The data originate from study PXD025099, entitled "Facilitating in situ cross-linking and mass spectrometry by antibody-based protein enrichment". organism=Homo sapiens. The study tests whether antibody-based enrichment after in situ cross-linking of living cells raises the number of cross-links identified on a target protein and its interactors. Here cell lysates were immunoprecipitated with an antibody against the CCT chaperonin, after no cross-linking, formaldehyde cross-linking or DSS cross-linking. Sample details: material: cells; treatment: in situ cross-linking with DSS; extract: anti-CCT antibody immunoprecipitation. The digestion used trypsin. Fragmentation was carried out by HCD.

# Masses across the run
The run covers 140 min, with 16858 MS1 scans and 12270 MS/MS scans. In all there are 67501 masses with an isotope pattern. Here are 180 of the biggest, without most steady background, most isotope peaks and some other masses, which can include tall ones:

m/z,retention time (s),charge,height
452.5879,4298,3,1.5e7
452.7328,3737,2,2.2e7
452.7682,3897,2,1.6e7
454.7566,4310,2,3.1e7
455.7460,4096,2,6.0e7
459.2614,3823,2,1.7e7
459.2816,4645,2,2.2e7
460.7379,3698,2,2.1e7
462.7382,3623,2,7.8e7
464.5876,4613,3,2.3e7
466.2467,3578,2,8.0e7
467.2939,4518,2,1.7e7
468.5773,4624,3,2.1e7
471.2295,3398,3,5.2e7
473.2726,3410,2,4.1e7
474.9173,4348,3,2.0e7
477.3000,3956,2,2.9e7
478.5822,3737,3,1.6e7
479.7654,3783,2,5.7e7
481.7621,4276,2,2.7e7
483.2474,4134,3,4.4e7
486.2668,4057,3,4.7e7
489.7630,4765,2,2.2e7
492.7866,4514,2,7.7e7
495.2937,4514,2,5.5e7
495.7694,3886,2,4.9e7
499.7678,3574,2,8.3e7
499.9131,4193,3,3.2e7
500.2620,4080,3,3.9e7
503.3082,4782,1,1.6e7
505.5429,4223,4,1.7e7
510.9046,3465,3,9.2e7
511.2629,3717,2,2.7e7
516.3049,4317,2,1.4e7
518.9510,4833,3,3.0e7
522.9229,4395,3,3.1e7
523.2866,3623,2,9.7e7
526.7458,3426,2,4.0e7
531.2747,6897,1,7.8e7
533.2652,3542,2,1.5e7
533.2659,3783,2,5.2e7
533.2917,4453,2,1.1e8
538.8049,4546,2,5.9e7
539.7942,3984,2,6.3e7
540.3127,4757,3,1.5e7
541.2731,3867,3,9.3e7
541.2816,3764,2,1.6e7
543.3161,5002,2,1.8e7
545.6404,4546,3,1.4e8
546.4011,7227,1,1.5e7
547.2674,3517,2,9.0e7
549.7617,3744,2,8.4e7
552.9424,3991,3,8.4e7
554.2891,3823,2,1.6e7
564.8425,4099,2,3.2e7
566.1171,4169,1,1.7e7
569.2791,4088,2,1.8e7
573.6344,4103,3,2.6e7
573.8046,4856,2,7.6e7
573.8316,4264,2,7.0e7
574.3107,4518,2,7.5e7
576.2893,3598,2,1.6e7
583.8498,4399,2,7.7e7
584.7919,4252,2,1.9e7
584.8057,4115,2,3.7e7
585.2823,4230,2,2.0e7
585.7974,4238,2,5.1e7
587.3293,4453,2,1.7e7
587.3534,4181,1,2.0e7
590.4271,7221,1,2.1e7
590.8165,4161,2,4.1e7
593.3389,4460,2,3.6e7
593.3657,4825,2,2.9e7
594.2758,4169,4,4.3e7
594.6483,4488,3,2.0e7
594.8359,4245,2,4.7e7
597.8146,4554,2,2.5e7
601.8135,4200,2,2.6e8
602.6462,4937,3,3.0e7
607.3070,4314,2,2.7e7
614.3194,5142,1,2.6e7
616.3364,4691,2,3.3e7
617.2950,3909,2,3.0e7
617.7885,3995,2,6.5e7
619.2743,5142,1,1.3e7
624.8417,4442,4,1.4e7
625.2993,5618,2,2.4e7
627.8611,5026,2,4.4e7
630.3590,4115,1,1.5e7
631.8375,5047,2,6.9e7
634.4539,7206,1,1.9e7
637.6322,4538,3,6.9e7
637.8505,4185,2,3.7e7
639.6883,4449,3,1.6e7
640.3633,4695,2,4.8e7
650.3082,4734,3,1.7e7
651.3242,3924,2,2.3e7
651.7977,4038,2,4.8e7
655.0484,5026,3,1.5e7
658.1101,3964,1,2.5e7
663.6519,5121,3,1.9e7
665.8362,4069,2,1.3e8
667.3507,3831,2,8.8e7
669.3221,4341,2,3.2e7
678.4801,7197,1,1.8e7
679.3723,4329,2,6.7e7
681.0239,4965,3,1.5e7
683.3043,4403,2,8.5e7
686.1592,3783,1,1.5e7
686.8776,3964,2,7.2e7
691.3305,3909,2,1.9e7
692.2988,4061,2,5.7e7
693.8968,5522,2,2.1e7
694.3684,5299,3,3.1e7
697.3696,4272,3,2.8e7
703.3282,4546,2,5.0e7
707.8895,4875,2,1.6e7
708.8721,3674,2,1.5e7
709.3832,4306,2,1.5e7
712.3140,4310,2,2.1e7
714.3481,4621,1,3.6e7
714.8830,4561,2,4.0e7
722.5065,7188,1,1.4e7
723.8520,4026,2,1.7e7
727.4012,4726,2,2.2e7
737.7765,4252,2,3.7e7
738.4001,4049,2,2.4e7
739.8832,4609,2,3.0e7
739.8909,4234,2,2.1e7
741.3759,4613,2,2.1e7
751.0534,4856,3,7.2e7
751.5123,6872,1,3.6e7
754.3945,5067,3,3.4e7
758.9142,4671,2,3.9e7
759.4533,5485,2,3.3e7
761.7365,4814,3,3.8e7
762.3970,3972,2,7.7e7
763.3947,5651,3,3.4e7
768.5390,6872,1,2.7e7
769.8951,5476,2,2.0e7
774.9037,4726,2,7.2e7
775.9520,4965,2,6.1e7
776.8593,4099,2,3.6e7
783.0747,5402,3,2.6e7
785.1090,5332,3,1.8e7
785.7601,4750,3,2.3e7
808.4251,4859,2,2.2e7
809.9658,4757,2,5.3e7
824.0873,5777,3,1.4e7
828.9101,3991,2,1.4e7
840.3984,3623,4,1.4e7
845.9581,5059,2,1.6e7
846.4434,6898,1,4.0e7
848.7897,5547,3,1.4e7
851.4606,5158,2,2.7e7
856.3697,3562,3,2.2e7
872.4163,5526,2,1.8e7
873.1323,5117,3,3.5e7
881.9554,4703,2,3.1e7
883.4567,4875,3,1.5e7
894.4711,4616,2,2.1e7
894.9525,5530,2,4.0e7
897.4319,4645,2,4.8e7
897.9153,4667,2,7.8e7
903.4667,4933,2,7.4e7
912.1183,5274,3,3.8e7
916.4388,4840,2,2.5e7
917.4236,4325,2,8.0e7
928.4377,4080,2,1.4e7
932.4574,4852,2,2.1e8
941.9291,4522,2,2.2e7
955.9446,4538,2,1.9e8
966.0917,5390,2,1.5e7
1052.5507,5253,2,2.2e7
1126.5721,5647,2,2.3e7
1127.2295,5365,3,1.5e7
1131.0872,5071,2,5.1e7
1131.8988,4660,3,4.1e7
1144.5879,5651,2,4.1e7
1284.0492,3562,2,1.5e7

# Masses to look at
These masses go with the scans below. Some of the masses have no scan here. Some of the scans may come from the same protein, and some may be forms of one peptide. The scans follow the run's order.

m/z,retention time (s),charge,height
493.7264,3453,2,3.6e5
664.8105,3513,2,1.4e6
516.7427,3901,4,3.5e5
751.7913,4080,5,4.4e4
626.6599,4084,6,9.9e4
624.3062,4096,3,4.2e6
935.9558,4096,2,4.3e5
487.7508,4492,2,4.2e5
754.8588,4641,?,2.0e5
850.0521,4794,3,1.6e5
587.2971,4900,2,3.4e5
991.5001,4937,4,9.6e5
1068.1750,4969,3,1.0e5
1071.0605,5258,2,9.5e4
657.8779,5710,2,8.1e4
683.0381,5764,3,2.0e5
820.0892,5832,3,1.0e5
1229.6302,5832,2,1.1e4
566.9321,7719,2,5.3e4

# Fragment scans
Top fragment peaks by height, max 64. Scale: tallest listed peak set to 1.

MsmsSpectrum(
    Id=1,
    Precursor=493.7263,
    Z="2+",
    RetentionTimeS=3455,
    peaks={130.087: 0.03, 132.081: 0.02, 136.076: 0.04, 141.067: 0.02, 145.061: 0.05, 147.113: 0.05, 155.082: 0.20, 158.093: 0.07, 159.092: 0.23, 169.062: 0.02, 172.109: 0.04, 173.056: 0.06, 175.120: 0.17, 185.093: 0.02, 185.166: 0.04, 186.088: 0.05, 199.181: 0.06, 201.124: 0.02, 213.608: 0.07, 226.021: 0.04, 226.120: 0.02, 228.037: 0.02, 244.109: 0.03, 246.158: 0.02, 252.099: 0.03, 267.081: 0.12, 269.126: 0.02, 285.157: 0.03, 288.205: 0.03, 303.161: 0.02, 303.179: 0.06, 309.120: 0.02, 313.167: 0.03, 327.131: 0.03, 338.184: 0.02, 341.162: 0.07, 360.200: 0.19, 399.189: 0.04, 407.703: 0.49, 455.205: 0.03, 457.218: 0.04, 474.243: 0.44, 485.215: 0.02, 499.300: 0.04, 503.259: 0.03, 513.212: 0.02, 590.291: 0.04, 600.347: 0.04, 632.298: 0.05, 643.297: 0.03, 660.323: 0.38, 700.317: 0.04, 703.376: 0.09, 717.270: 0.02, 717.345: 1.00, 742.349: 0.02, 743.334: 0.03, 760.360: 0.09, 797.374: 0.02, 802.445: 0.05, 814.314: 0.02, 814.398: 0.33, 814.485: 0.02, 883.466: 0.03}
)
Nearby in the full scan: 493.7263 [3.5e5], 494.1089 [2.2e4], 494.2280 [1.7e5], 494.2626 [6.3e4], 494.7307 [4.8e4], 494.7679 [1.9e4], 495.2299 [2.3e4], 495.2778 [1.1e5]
Shortlist:
1. GDPGWNGQR (prob. 0.99)
Protein: Calcium homeostasis endoplasmic reticulum protein (CHERP, Q8IWX8)
Explained peaks: 145.061 a2+ | 155.082 PG internal | 158.093 y1-NH3+ | 159.092 W immonium | 173.056 b2+ | 175.120 y1+ | 186.088 GQ internal | 244.109 GW internal | 252.099 b3-H2O+ | 303.179 y2+ | 309.120 b4-H2O+ | 327.131 b4+ | 341.162 PGW internal | 360.200 y3+ | 399.189 y7-NH3++ | 407.703 y7++ | 455.205 PGWN internal | 457.218 y4-NH3+ | 474.243 y4+ | 485.215 parent-NH3++ | 513.212 b5+ | 643.297 y5-NH3+ | 660.323 y5+ | 700.317 y6-NH3+ | 717.345 y6+ | 797.374 y7-NH3+ | 814.398 y7+

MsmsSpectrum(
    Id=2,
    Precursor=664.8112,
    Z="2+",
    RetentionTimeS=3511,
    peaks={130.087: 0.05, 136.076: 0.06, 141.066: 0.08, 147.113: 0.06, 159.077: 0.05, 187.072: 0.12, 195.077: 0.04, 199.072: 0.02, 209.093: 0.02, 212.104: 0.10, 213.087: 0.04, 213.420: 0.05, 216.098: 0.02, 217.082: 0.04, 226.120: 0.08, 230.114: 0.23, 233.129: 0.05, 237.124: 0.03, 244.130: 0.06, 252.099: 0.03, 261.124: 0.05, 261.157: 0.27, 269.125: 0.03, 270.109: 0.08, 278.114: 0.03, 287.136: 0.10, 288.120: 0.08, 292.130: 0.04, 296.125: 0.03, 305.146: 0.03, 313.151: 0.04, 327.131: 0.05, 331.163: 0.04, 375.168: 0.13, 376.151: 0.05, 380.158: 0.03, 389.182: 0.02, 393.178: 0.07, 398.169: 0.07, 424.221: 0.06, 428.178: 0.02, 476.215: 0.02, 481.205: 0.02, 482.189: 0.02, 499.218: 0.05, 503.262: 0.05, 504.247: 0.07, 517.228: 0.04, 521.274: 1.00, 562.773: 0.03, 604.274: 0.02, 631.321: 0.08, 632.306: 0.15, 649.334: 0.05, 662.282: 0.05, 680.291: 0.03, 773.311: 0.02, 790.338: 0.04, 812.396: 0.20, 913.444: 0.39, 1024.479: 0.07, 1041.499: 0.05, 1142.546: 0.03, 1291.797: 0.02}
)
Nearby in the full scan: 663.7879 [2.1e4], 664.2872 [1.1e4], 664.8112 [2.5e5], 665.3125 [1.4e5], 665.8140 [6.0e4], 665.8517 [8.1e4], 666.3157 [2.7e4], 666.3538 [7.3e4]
Shortlist:
1. ADTQTYQPYNK (prob. 0.99)
Protein: Enhancer of rudimentary homolog (ERH, P84090)
Explained peaks: 130.087 y1-NH3+ | 136.076 Y immonium | 147.113 y1+ | 159.077 a2+ | 187.072 b2+ | 199.072 DT-H2O internal | 212.104 TQ-H2O internal | 217.082 DT internal | 226.120 QP internal | 230.114 TQ internal | 233.129 PY-CO internal | 244.130 y2-NH3+ | 261.124 PY internal | 261.157 y2+ | 270.109 b3-H2O+ | 278.114 YN internal | 288.120 b3+ | 292.130 YQ internal | 313.151 TQT-H2O internal | 331.163 TQT internal | 375.168 PYN internal | 389.182 YQP internal | 393.178 QTY internal | 398.169 b4-H2O+ | 424.221 y3+ | 499.218 b5-H2O+ | 503.262 y4-H2O+ | 504.247 y4-NH3+ | 517.228 b5+ | 521.274 y4+ | 562.773 y9-H2O++ | 632.306 y5-NH3+ | 649.334 y5+ | 662.282 b6-H2O+ | 680.291 b6+ | 790.338 b7-H2O+ | 812.396 y6+ | 913.444 y7+ | 1024.479 y8-NH3+ | 1041.499 y8+ | 1142.546 y9+

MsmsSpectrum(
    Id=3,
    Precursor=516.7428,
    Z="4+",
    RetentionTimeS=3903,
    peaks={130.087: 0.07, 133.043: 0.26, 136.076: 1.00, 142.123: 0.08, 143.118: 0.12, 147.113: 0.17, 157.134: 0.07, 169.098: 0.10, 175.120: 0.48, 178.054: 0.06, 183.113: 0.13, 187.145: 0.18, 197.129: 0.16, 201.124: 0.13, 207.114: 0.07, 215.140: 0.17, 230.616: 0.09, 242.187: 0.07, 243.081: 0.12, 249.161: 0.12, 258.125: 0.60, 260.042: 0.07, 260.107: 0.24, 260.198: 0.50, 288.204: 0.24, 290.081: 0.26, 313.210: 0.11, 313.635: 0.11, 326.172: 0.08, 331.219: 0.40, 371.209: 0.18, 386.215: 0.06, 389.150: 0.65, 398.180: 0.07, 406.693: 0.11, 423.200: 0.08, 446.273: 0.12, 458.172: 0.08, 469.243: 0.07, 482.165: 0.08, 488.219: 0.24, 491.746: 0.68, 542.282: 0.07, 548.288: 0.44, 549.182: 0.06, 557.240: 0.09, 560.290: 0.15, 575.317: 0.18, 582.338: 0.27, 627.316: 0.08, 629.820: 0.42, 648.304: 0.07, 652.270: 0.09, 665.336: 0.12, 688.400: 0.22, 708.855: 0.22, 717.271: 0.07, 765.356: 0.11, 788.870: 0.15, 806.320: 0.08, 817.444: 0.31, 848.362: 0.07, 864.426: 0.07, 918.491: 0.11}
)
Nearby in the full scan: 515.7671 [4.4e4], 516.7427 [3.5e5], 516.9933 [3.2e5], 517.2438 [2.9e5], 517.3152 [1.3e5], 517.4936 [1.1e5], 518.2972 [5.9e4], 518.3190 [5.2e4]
Shortlist:
1. VC[+57.0215]EVC[+57.0215]SAYLGLHDNDRR (prob. 0.99)
Protein: Putative RNA-binding protein Luc7-like 2 (LUC7L2, Q9Y383) (or a close relative)
Explained peaks: 133.043 C(cam) immonium | 136.076 Y immonium | 175.120 y1+ | 260.107 b2+ | 290.081 C[+57.0215]E internal | 313.210 y2-H2O+ | 331.219 y2+ | 389.150 b3+ | 398.180 y6-NH3++ | 406.693 y6++ | 423.200 GLHD internal | 482.165 HDND internal | 488.219 b4+ | 491.746 y8++ | 542.282 y4-H2O+ | 548.288 y9++ | 549.182 C[+57.0215]EVC[+57.0215] internal | 560.290 y4+ | 629.820 y10++ | 665.336 y11++ | 708.855 y12++ | 717.271 b6-H2O+ | 788.870 y13++ | 806.320 b7+

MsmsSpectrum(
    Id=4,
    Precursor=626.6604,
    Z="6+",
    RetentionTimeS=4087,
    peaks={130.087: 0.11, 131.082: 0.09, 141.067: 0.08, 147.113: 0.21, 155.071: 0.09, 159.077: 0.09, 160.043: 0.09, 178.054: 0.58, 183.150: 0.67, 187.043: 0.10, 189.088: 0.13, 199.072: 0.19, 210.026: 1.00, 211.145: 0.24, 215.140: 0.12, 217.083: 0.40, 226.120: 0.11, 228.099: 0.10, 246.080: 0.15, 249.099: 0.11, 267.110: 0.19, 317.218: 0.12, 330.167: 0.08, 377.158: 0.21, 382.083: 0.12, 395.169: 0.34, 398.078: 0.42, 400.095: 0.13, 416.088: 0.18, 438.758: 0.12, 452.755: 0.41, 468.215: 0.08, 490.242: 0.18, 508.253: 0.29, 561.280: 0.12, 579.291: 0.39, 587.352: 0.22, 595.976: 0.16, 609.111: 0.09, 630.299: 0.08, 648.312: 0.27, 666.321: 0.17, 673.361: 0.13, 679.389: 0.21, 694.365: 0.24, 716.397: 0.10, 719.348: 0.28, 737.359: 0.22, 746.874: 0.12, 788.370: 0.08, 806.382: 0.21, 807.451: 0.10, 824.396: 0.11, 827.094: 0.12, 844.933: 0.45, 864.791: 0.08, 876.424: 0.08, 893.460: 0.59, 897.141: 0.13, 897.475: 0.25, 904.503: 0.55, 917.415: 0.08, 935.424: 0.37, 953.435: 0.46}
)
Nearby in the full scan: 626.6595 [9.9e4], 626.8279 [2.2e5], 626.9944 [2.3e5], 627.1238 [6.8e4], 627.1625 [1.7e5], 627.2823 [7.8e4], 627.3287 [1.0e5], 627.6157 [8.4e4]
Shortlist:
1. EHQLASASELPLGSRPAPQPPVPRPEHC[+57.0215]EGAAAGLK (prob. 0.99)
Protein: Protein ZNRD2 (ZNRD2, O60232)
Explained peaks: 130.087 y1-NH3+ | 131.082 AS-CO internal | 141.067 AS-H2O internal | 147.113 y1+ | 159.077 AS internal | 183.150 LP-CO internal | 189.088 SE-CO internal | 199.072 SE-H2O internal | 211.145 LP internal | 217.083 SE internal | 226.120 PQ internal | 249.099 b2-H2O+ | 267.110 b2+ | 317.218 y3+ | 330.167 SEL internal | 377.158 b3-H2O+ | 395.169 b3+ | 468.215 b9-H2O++ | 490.242 b4-H2O+ | 508.253 b4+ | 561.280 b5-H2O+ | 579.291 b5+ | 587.352 y7+ | 595.976 y17+++ | 648.312 b6-H2O+ | 666.321 b6+ | 716.397 y8+ | 719.348 b7-H2O+ | 737.359 b7+ | 746.874 y14++ | 806.382 b8-H2O+ | 824.396 b8+ | 827.094 y24+++ | 844.933 y16++ | 864.791 y25+++ | 876.424 y9+ | 893.460 y17++ | 897.141 y26+++ | 897.475 y26+++ 13C | 935.424 b9-H2O+ | 953.435 b9+

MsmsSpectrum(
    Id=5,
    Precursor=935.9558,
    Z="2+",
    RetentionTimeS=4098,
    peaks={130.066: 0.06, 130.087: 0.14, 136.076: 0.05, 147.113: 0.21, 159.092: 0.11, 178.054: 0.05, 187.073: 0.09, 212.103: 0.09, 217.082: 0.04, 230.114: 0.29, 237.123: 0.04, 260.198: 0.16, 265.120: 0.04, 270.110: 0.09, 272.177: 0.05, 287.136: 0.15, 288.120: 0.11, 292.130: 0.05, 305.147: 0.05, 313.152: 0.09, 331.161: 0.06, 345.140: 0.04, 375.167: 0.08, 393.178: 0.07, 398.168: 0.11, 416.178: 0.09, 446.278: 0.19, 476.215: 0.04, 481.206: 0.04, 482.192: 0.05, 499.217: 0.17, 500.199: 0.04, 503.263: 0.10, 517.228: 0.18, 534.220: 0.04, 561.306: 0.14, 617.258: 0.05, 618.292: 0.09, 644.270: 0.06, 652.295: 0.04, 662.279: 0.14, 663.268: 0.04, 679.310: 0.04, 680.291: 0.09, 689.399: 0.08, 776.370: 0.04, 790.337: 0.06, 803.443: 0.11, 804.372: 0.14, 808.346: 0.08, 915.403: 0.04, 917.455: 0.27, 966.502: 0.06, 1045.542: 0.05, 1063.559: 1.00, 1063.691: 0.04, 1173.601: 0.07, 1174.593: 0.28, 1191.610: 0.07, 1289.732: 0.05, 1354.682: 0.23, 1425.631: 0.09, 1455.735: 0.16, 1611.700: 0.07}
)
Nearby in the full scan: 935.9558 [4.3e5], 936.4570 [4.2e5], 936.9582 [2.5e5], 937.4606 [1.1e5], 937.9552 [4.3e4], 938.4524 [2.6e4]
Compared with scan 2, this peptide measures about 542.29 Da heavier. Shared peaks include scan 2's b2+, b3+, b5+, b6+ and y1+. Shifted by that mass: scan 2's y2+ to 803.443 (y6+ here), y3+ to 966.502 (y7+ here), y4+ to 1063.559 (y8+ here), y5+ to 1191.610 (y9+ here), y6+ to 1354.682 (y10+ here).
Shortlist:
1. ADTQTYQPYNKDWIK (prob. 0.99)
Protein: Enhancer of rudimentary homolog (ERH, P84090)
Explained peaks: 130.087 y1-NH3+ | 136.076 Y immonium | 147.113 y1+ | 159.092 W immonium | 187.073 b2+ | 212.103 TQ-H2O internal | 217.082 DT internal | 230.114 TQ internal | 237.123 TY-CO internal | 260.198 y2+ | 265.120 TY internal | 270.110 b3-H2O+ | 288.120 b3+ | 292.130 YQ internal | 313.152 TQT-H2O internal | 331.161 TQT internal | 345.140 DTQ internal | 375.167 PYN internal | 393.178 QTY internal | 398.168 b4-H2O+ | 416.178 b4+ | 446.278 y3+ | 499.217 b5-H2O+ | 500.199 b5-NH3+ | 503.263 PYNK internal | 517.228 b5+ | 561.306 y4+ | 618.292 PYNKD internal | 652.295 a6+ | 662.279 b6-H2O+ | 663.268 b6-NH3+ | 680.291 b6+ | 689.399 y5+ | 790.337 b7-H2O+ | 803.443 y6+ | 804.372 PYNKDW internal | 808.346 b7+ | 966.502 y7+ | 1045.542 y8-H2O+ | 1063.559 y8+ | 1173.601 y9-H2O+ | 1174.593 y9-NH3+ | 1191.610 y9+ | 1354.682 y10+ | 1425.631 b12+ | 1455.735 y11+ | 1611.700 b13+

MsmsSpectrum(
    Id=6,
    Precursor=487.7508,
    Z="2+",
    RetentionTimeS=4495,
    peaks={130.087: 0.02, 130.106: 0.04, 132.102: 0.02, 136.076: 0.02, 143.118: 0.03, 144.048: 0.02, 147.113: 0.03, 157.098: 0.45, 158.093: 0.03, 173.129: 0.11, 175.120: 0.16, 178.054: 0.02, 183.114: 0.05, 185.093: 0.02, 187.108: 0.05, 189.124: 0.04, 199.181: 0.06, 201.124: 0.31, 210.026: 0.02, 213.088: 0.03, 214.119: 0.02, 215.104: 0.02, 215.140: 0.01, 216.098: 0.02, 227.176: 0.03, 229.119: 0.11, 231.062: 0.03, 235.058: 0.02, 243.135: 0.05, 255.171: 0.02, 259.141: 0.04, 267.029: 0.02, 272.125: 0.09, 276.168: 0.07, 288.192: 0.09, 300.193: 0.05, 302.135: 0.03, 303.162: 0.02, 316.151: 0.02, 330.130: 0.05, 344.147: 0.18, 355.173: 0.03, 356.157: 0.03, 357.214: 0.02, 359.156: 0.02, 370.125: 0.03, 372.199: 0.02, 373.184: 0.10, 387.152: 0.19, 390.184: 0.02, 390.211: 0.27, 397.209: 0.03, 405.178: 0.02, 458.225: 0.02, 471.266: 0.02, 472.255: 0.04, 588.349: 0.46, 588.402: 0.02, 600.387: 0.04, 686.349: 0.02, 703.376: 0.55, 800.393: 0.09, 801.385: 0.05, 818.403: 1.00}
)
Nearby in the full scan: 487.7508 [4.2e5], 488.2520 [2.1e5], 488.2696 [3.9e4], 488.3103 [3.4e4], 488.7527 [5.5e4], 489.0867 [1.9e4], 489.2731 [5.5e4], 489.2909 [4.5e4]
Shortlist:
1. [+43.0058]-IDDVVNTR (prob. 0.90)
Protein: T-complex protein 1 subunit delta (CCT4, P50991)
Explained peaks: 157.098 b1+ | 158.093 y1-NH3+ | 175.120 y1+ | 187.108 DV-CO internal | 214.119 VN internal | 215.104 DV internal | 216.098 NT internal | 231.062 DD internal | 259.141 y2-NH3+ | 272.125 b2+ | 276.168 y2+ | 330.130 DDV internal | 359.156 a3+ | 372.199 y3-H2O+ | 373.184 y3-NH3+ | 387.152 b3+ | 390.211 y3+ | 471.266 y4-H2O+ | 472.255 y4-NH3+ | 588.349 y5+ | 686.349 y6-NH3+ | 703.376 y6+ | 818.403 y7+

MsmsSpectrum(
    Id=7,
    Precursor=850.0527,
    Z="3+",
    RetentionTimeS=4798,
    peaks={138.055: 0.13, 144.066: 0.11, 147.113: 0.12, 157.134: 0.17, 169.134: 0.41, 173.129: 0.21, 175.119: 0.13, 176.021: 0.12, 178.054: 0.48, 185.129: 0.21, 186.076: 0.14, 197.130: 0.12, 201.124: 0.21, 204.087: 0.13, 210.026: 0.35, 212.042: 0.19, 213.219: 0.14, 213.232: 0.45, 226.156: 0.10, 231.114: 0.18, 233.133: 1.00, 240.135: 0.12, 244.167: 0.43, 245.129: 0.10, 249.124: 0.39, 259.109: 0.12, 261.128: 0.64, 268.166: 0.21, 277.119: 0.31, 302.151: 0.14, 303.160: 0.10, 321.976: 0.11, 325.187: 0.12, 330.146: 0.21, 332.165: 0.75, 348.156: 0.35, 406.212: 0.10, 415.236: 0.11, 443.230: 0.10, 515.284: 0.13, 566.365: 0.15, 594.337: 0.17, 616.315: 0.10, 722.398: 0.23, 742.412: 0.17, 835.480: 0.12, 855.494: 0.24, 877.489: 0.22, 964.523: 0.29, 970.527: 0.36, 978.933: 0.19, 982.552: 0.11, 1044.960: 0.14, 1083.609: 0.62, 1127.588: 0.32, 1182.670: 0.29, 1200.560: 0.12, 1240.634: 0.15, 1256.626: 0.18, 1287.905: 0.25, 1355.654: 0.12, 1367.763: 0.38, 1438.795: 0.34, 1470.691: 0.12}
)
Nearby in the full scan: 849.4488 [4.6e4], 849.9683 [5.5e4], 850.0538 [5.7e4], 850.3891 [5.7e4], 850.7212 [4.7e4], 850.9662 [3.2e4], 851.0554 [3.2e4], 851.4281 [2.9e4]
Shortlist:
1. EFAIMNEDQDDEEFLQQYRK (prob. 0.99)
Protein: Phosducin-like protein (PDCL, Q13371)
Explained peaks: 147.113 y1+ | 249.124 a2+ | 259.109 b2-H2O+ | 277.119 b2+ | 330.146 b3-H2O+ | 348.156 b3+ | 443.230 b4-H2O+ | 594.337 y4+ | 722.398 y5+ | 835.480 y6+ | 978.933 y15++ | 982.552 y7+ | 1240.634 y9+ | 1355.654 y10+ | 1470.691 y11+
Another precursor seems to contribute: M[+15.9949]IAGQVLDINLAAEPK (2+, m/z 849.96): 244.167 y2+ | 261.128 b2+ | 332.165 b3+ | 515.284 y5+ | 616.315 b6+ | 742.412 y7+ | 855.494 y8+ | 970.527 y9+ | 1083.609 y10+ | 1182.670 y11+ | 1367.763 y13+ | 1438.795 y14+

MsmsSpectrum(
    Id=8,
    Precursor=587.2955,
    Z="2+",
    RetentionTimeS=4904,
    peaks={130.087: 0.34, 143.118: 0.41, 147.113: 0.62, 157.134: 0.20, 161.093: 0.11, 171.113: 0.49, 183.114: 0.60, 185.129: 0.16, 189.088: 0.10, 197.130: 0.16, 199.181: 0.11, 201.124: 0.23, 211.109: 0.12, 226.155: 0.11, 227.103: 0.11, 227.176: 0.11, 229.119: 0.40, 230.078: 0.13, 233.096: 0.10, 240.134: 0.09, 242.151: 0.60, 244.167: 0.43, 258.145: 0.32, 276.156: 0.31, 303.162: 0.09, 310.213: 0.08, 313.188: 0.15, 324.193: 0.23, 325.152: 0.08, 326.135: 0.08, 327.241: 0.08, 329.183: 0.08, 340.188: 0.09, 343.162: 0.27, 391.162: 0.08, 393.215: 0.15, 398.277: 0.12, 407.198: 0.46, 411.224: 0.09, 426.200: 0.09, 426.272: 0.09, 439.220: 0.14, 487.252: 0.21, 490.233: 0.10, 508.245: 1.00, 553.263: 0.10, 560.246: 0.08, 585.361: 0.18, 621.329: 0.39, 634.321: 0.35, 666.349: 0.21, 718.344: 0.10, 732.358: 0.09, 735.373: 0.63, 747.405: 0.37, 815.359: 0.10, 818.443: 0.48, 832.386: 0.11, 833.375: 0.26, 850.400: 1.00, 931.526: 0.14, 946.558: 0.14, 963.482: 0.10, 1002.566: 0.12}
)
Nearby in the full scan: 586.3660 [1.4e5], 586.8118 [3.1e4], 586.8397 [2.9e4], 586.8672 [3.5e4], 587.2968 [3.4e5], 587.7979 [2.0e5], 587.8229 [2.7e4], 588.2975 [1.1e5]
Shortlist:
1. [-17.0265]-QVLDNLTMEK (prob. 0.99)
Protein: Keratin, type I cytoskeletal 9 (KRT9, P35527) (or a close relative), a common contaminant
Explained peaks: 130.087 y1-NH3+ | 147.113 y1+ | 183.114 a2+ | 201.124 LD-CO internal | 211.109 b2+ | 229.119 LD internal | 230.078 DN internal | 233.096 TM internal | 258.145 y2-H2O+ | 276.156 y2+ | 324.193 b3+ | 329.183 NLT internal | 343.162 LDN internal | 407.198 y3+ | 411.224 a4+ | 439.220 b4+ | 490.233 y4-H2O+ | 508.245 y4+ | 553.263 b5+ | 621.329 y5+ | 666.349 b6+ | 718.344 y6-NH3+ | 735.373 y6+ | 832.386 y7-H2O+ | 833.375 y7-NH3+ | 850.400 y7+ | 963.482 y8+

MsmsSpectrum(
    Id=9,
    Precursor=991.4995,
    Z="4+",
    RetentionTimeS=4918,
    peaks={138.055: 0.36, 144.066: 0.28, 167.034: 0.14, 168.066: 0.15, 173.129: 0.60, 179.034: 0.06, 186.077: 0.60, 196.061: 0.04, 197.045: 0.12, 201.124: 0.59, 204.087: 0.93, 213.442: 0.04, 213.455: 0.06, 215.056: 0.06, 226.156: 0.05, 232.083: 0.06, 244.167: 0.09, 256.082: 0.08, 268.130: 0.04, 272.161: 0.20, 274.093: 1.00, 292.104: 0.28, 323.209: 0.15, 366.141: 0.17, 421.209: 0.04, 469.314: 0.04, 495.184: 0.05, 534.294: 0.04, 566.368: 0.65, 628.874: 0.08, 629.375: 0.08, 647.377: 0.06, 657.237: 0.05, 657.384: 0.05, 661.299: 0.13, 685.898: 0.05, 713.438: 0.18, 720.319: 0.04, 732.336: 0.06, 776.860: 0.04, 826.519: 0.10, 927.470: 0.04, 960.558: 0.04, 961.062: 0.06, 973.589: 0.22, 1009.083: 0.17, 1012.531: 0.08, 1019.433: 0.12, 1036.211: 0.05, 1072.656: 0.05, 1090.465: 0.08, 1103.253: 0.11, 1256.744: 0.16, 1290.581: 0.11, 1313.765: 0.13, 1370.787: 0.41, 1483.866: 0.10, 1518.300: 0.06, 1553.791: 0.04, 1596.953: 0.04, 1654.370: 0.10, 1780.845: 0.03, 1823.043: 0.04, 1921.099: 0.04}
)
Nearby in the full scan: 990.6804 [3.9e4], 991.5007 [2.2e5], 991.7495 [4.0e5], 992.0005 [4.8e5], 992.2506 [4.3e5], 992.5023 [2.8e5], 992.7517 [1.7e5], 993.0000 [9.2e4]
Shortlist: unknown

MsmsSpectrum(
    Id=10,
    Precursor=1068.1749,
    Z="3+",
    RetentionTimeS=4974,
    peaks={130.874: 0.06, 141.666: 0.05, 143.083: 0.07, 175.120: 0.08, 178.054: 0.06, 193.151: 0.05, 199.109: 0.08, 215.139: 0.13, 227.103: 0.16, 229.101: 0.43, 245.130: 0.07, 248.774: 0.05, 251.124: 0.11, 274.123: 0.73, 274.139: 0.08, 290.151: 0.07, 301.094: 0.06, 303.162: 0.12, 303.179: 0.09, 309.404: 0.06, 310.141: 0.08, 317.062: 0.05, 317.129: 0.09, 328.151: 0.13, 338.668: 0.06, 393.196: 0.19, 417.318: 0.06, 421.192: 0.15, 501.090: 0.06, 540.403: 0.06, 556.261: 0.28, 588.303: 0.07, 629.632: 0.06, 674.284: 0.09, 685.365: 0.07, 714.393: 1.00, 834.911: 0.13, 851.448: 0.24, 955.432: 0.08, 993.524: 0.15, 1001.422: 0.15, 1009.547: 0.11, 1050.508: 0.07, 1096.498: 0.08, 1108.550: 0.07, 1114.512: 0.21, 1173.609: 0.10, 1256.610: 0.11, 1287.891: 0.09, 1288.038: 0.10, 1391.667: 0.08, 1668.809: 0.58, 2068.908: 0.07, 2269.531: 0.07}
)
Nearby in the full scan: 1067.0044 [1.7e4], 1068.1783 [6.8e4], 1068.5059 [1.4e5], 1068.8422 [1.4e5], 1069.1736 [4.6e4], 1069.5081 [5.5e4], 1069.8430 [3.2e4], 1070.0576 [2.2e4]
Shortlist:
1. AAMFPETLDEGMQIPSTQFDAAHPTNVQR (prob. 0.90)
Protein: Catenin beta-1 (CTNNB1, P35222)
Explained peaks: 143.083 b2+ | 175.120 y1+ | 199.109 PT internal | 215.139 TL internal | 227.103 PE internal | 245.130 FP internal | 274.123 b3+ | 303.179 y2+ | 310.141 PET-H2O internal | 317.129 GMQ internal | 328.151 PET internal | 393.196 a4+ | 421.192 b4+ | 556.261 PETLD internal | 714.393 y6+ | 834.911 y15++ | 851.448 y7+ | 993.524 y9+ | 1108.550 y10+ | 1391.667 y25++ | 1668.809 y15+

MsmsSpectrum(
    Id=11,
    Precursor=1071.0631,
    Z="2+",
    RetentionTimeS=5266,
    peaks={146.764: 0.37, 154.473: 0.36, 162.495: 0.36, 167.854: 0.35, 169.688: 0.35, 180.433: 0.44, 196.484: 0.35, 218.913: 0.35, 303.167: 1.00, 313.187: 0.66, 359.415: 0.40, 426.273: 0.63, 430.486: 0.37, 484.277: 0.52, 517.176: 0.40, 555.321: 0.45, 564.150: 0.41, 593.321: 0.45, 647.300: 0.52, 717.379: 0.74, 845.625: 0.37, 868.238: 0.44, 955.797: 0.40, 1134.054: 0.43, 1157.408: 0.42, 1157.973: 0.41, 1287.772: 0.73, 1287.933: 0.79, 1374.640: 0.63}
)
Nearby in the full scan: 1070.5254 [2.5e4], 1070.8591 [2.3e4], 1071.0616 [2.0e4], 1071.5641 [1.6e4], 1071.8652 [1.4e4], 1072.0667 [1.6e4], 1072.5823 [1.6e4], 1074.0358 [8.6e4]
Shortlist:
1. AIQLEYSEARRTM[+15.9949]TNALR via the M+2 peak (prob. 0.60)
Protein: 26S proteasome non-ATPase regulatory subunit 3 (PSMD3, O43242), if the peptide is right
Explained peaks: 313.187 b3+ | 426.273 b4+ | 555.321 b5+

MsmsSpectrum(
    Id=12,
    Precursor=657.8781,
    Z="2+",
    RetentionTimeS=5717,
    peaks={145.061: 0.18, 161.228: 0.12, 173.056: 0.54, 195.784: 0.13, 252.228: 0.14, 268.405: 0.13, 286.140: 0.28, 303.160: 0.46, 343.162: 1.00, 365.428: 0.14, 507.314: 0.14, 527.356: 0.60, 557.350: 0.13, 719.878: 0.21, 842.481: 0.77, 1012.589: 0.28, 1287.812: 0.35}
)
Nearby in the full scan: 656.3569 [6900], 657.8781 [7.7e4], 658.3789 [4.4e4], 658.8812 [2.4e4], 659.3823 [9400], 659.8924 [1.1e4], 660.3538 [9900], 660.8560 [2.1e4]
Shortlist:
1. ENVKPSGRQIGK via the M+2 peak (prob. 0.35)
Protein: THO complex subunit 2 (THOC2, Q8NI27), if the peptide is right
Explained peaks: 343.162 b3+ | 842.481 y8+

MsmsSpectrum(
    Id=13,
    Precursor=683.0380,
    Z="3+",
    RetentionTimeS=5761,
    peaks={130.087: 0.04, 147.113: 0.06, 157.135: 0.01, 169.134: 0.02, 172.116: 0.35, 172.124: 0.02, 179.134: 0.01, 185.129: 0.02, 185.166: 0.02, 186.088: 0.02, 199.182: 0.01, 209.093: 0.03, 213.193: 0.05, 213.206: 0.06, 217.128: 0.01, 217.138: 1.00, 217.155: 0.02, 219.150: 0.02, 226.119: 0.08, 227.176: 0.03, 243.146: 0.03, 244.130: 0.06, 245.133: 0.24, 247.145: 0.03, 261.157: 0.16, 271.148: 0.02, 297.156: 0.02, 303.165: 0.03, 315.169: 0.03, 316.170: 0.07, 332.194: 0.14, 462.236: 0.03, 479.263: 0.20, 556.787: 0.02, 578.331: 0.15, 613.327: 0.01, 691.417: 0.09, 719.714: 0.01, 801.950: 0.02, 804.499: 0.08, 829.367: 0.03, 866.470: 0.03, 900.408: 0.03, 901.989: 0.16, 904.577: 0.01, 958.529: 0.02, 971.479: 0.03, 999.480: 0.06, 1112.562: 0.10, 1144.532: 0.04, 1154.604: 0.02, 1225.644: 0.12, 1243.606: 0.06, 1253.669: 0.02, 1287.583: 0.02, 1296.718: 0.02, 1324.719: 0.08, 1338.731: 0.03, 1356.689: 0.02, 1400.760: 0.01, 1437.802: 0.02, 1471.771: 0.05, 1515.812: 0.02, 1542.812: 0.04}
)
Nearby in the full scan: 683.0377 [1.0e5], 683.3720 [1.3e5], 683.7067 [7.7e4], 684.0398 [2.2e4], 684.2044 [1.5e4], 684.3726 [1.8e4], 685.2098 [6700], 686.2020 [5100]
Shortlist:
1. MLAEDELRDAVLLVFANK (prob. 0.99)
Protein: ADP-ribosylation factor 1 (ARF1, P84077) (or a close relative)
Explained peaks: 130.087 y1-NH3+ | 147.113 y1+ | 157.135 LA-CO internal | 185.129 LA internal | 186.088 AN internal | 199.182 LL-CO internal | 217.138 a2+ | 219.150 VF-CO internal | 227.176 LL internal | 243.146 y2-H2O+ | 244.130 y2-NH3+ | 245.133 b2+ | 247.145 VF internal | 261.157 y2+ | 315.169 y3-NH3+ | 316.170 b3+ | 332.194 y3+ | 462.236 y4-NH3+ | 479.263 y4+ | 578.331 y5+ | 691.417 y6+ | 801.950 y14++ | 804.499 y7+ | 866.470 y15++ | 901.989 y16++ | 958.529 y17++ | 1144.532 b10+ | 1243.606 b11+ | 1356.689 b12+

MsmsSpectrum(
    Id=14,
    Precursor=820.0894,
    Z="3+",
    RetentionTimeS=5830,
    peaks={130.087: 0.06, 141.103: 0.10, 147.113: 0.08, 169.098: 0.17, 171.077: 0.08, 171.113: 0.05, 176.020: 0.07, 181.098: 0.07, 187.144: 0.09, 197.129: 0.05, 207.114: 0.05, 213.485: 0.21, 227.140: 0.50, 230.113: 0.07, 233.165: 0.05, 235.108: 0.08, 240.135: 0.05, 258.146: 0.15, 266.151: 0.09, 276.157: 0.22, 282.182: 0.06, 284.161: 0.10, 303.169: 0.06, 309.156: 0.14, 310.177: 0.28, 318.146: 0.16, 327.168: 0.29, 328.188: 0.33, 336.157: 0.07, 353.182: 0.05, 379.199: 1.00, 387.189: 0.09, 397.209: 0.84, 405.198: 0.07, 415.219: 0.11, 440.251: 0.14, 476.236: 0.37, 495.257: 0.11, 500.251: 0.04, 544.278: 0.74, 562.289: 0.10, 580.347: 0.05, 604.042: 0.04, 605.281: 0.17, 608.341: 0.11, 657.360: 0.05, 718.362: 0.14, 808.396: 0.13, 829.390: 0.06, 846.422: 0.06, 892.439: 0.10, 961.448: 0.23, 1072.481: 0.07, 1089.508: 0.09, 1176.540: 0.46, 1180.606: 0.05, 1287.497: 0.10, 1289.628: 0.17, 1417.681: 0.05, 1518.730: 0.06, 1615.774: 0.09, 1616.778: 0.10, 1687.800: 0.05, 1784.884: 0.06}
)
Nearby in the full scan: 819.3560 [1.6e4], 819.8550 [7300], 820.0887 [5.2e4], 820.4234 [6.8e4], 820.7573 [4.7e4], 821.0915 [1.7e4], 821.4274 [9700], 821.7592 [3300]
Shortlist:
1. [+42.0106]-ALTSFLPAPTQLSQDQLEAEEK (prob. 0.99)
Protein: SNW domain-containing protein 1 (SNW1, Q13573)
Explained peaks: 130.087 y1-NH3+ | 141.103 PA-CO internal | 147.113 y1+ | 169.098 PA internal | 207.114 SF-CO internal | 227.140 b2+ | 230.113 TQ internal | 235.108 SF internal | 258.146 y2-H2O+ | 266.151 PAP internal | 276.157 y2+ | 282.182 LPA internal | 309.156 PTQ-H2O internal | 310.177 b3-H2O+ | 318.146 TSF-H2O internal | 327.168 PTQ internal | 328.188 b3+ | 336.157 TSF internal | 387.189 y3-H2O+ | 397.209 b4-H2O+ | 405.198 y3+ | 415.219 b4+ | 440.251 PTQL internal | 476.236 y4+ | 495.257 PAPTQ internal | 544.278 b5-H2O+ | 562.289 b5+ | 605.281 y5+ | 608.341 PAPTQL internal | 657.360 b6-H2O+ | 718.362 y6+ | 808.396 y14++ | 829.390 y7-NH3+ | 846.422 y7+ | 892.439 y16++ | 961.448 y8+ | 1072.481 y9-NH3+ | 1089.508 y9+ | 1176.540 y10+ | 1289.628 y11+ | 1417.681 y12+ | 1518.730 y13+ | 1615.774 y14+ | 1616.778 y14+ 13C

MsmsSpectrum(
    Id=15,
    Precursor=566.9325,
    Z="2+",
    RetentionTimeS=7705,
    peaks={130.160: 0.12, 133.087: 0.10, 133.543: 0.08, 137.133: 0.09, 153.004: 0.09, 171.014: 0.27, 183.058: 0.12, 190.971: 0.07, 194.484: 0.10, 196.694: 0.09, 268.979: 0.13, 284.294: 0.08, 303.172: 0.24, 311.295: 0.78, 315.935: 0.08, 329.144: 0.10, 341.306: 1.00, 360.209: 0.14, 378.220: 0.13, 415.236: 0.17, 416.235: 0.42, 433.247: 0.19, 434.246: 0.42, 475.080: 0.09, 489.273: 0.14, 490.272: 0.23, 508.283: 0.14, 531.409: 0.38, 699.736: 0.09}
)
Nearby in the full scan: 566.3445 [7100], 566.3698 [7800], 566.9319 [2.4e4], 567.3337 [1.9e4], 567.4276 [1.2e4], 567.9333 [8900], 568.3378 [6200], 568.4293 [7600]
Shortlist: no peptide assigned

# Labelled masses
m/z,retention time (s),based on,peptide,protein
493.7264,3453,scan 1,GDPGWNGQR,CHERP
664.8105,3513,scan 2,ADTQTYQPYNK,ERH
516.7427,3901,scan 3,VC[+57.0215]EVC[+57.0215]SAYLGLHDNDRR,LUC7L2 (or a close relative)
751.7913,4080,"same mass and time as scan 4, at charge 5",EHQLASASELPLGSRPAPQPPVPRPEHC[+57.0215]EGAAAGLK,ZNRD2
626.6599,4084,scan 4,EHQLASASELPLGSRPAPQPPVPRPEHC[+57.0215]EGAAAGLK,ZNRD2
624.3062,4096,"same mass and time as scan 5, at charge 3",ADTQTYQPYNKDWIK,ERH
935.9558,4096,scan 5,ADTQTYQPYNKDWIK,ERH
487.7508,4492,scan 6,[+43.0058]-IDDVVNTR,CCT4
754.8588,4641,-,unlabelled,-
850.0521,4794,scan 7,EFAIMNEDQDDEEFLQQYRK,PDCL
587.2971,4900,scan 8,[-17.0265]-QVLDNLTMEK,"KRT9 (or a close relative), a contaminant"
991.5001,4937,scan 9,unlabelled,-
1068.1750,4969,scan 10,AAMFPETLDEGMQIPSTQFDAAHPTNVQR,CTNNB1
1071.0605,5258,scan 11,AIQLEYSEARRTM[+15.9949]TNALR via the M+2 peak (uncertain),"PSMD3, if the peptide is right"
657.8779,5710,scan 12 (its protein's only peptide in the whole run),ENVKPSGRQIGK via the M+2 peak (only a guess),"THOC2, if the peptide is right (rests on one peptide)"
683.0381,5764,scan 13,MLAEDELRDAVLLVFANK,ARF1 (or a close relative)
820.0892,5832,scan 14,[+42.0106]-ALTSFLPAPTQLSQDQLEAEEK,SNW1
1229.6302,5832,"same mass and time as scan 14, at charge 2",[+42.0106]-ALTSFLPAPTQLSQDQLEAEEK,SNW1
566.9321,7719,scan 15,unlabelled,-

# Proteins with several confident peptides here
- Scans 2 and 5: 2 peptides of Enhancer of rudimentary homolog (ERH, P84090). These scans cover residues 74-88 of its 104 residues.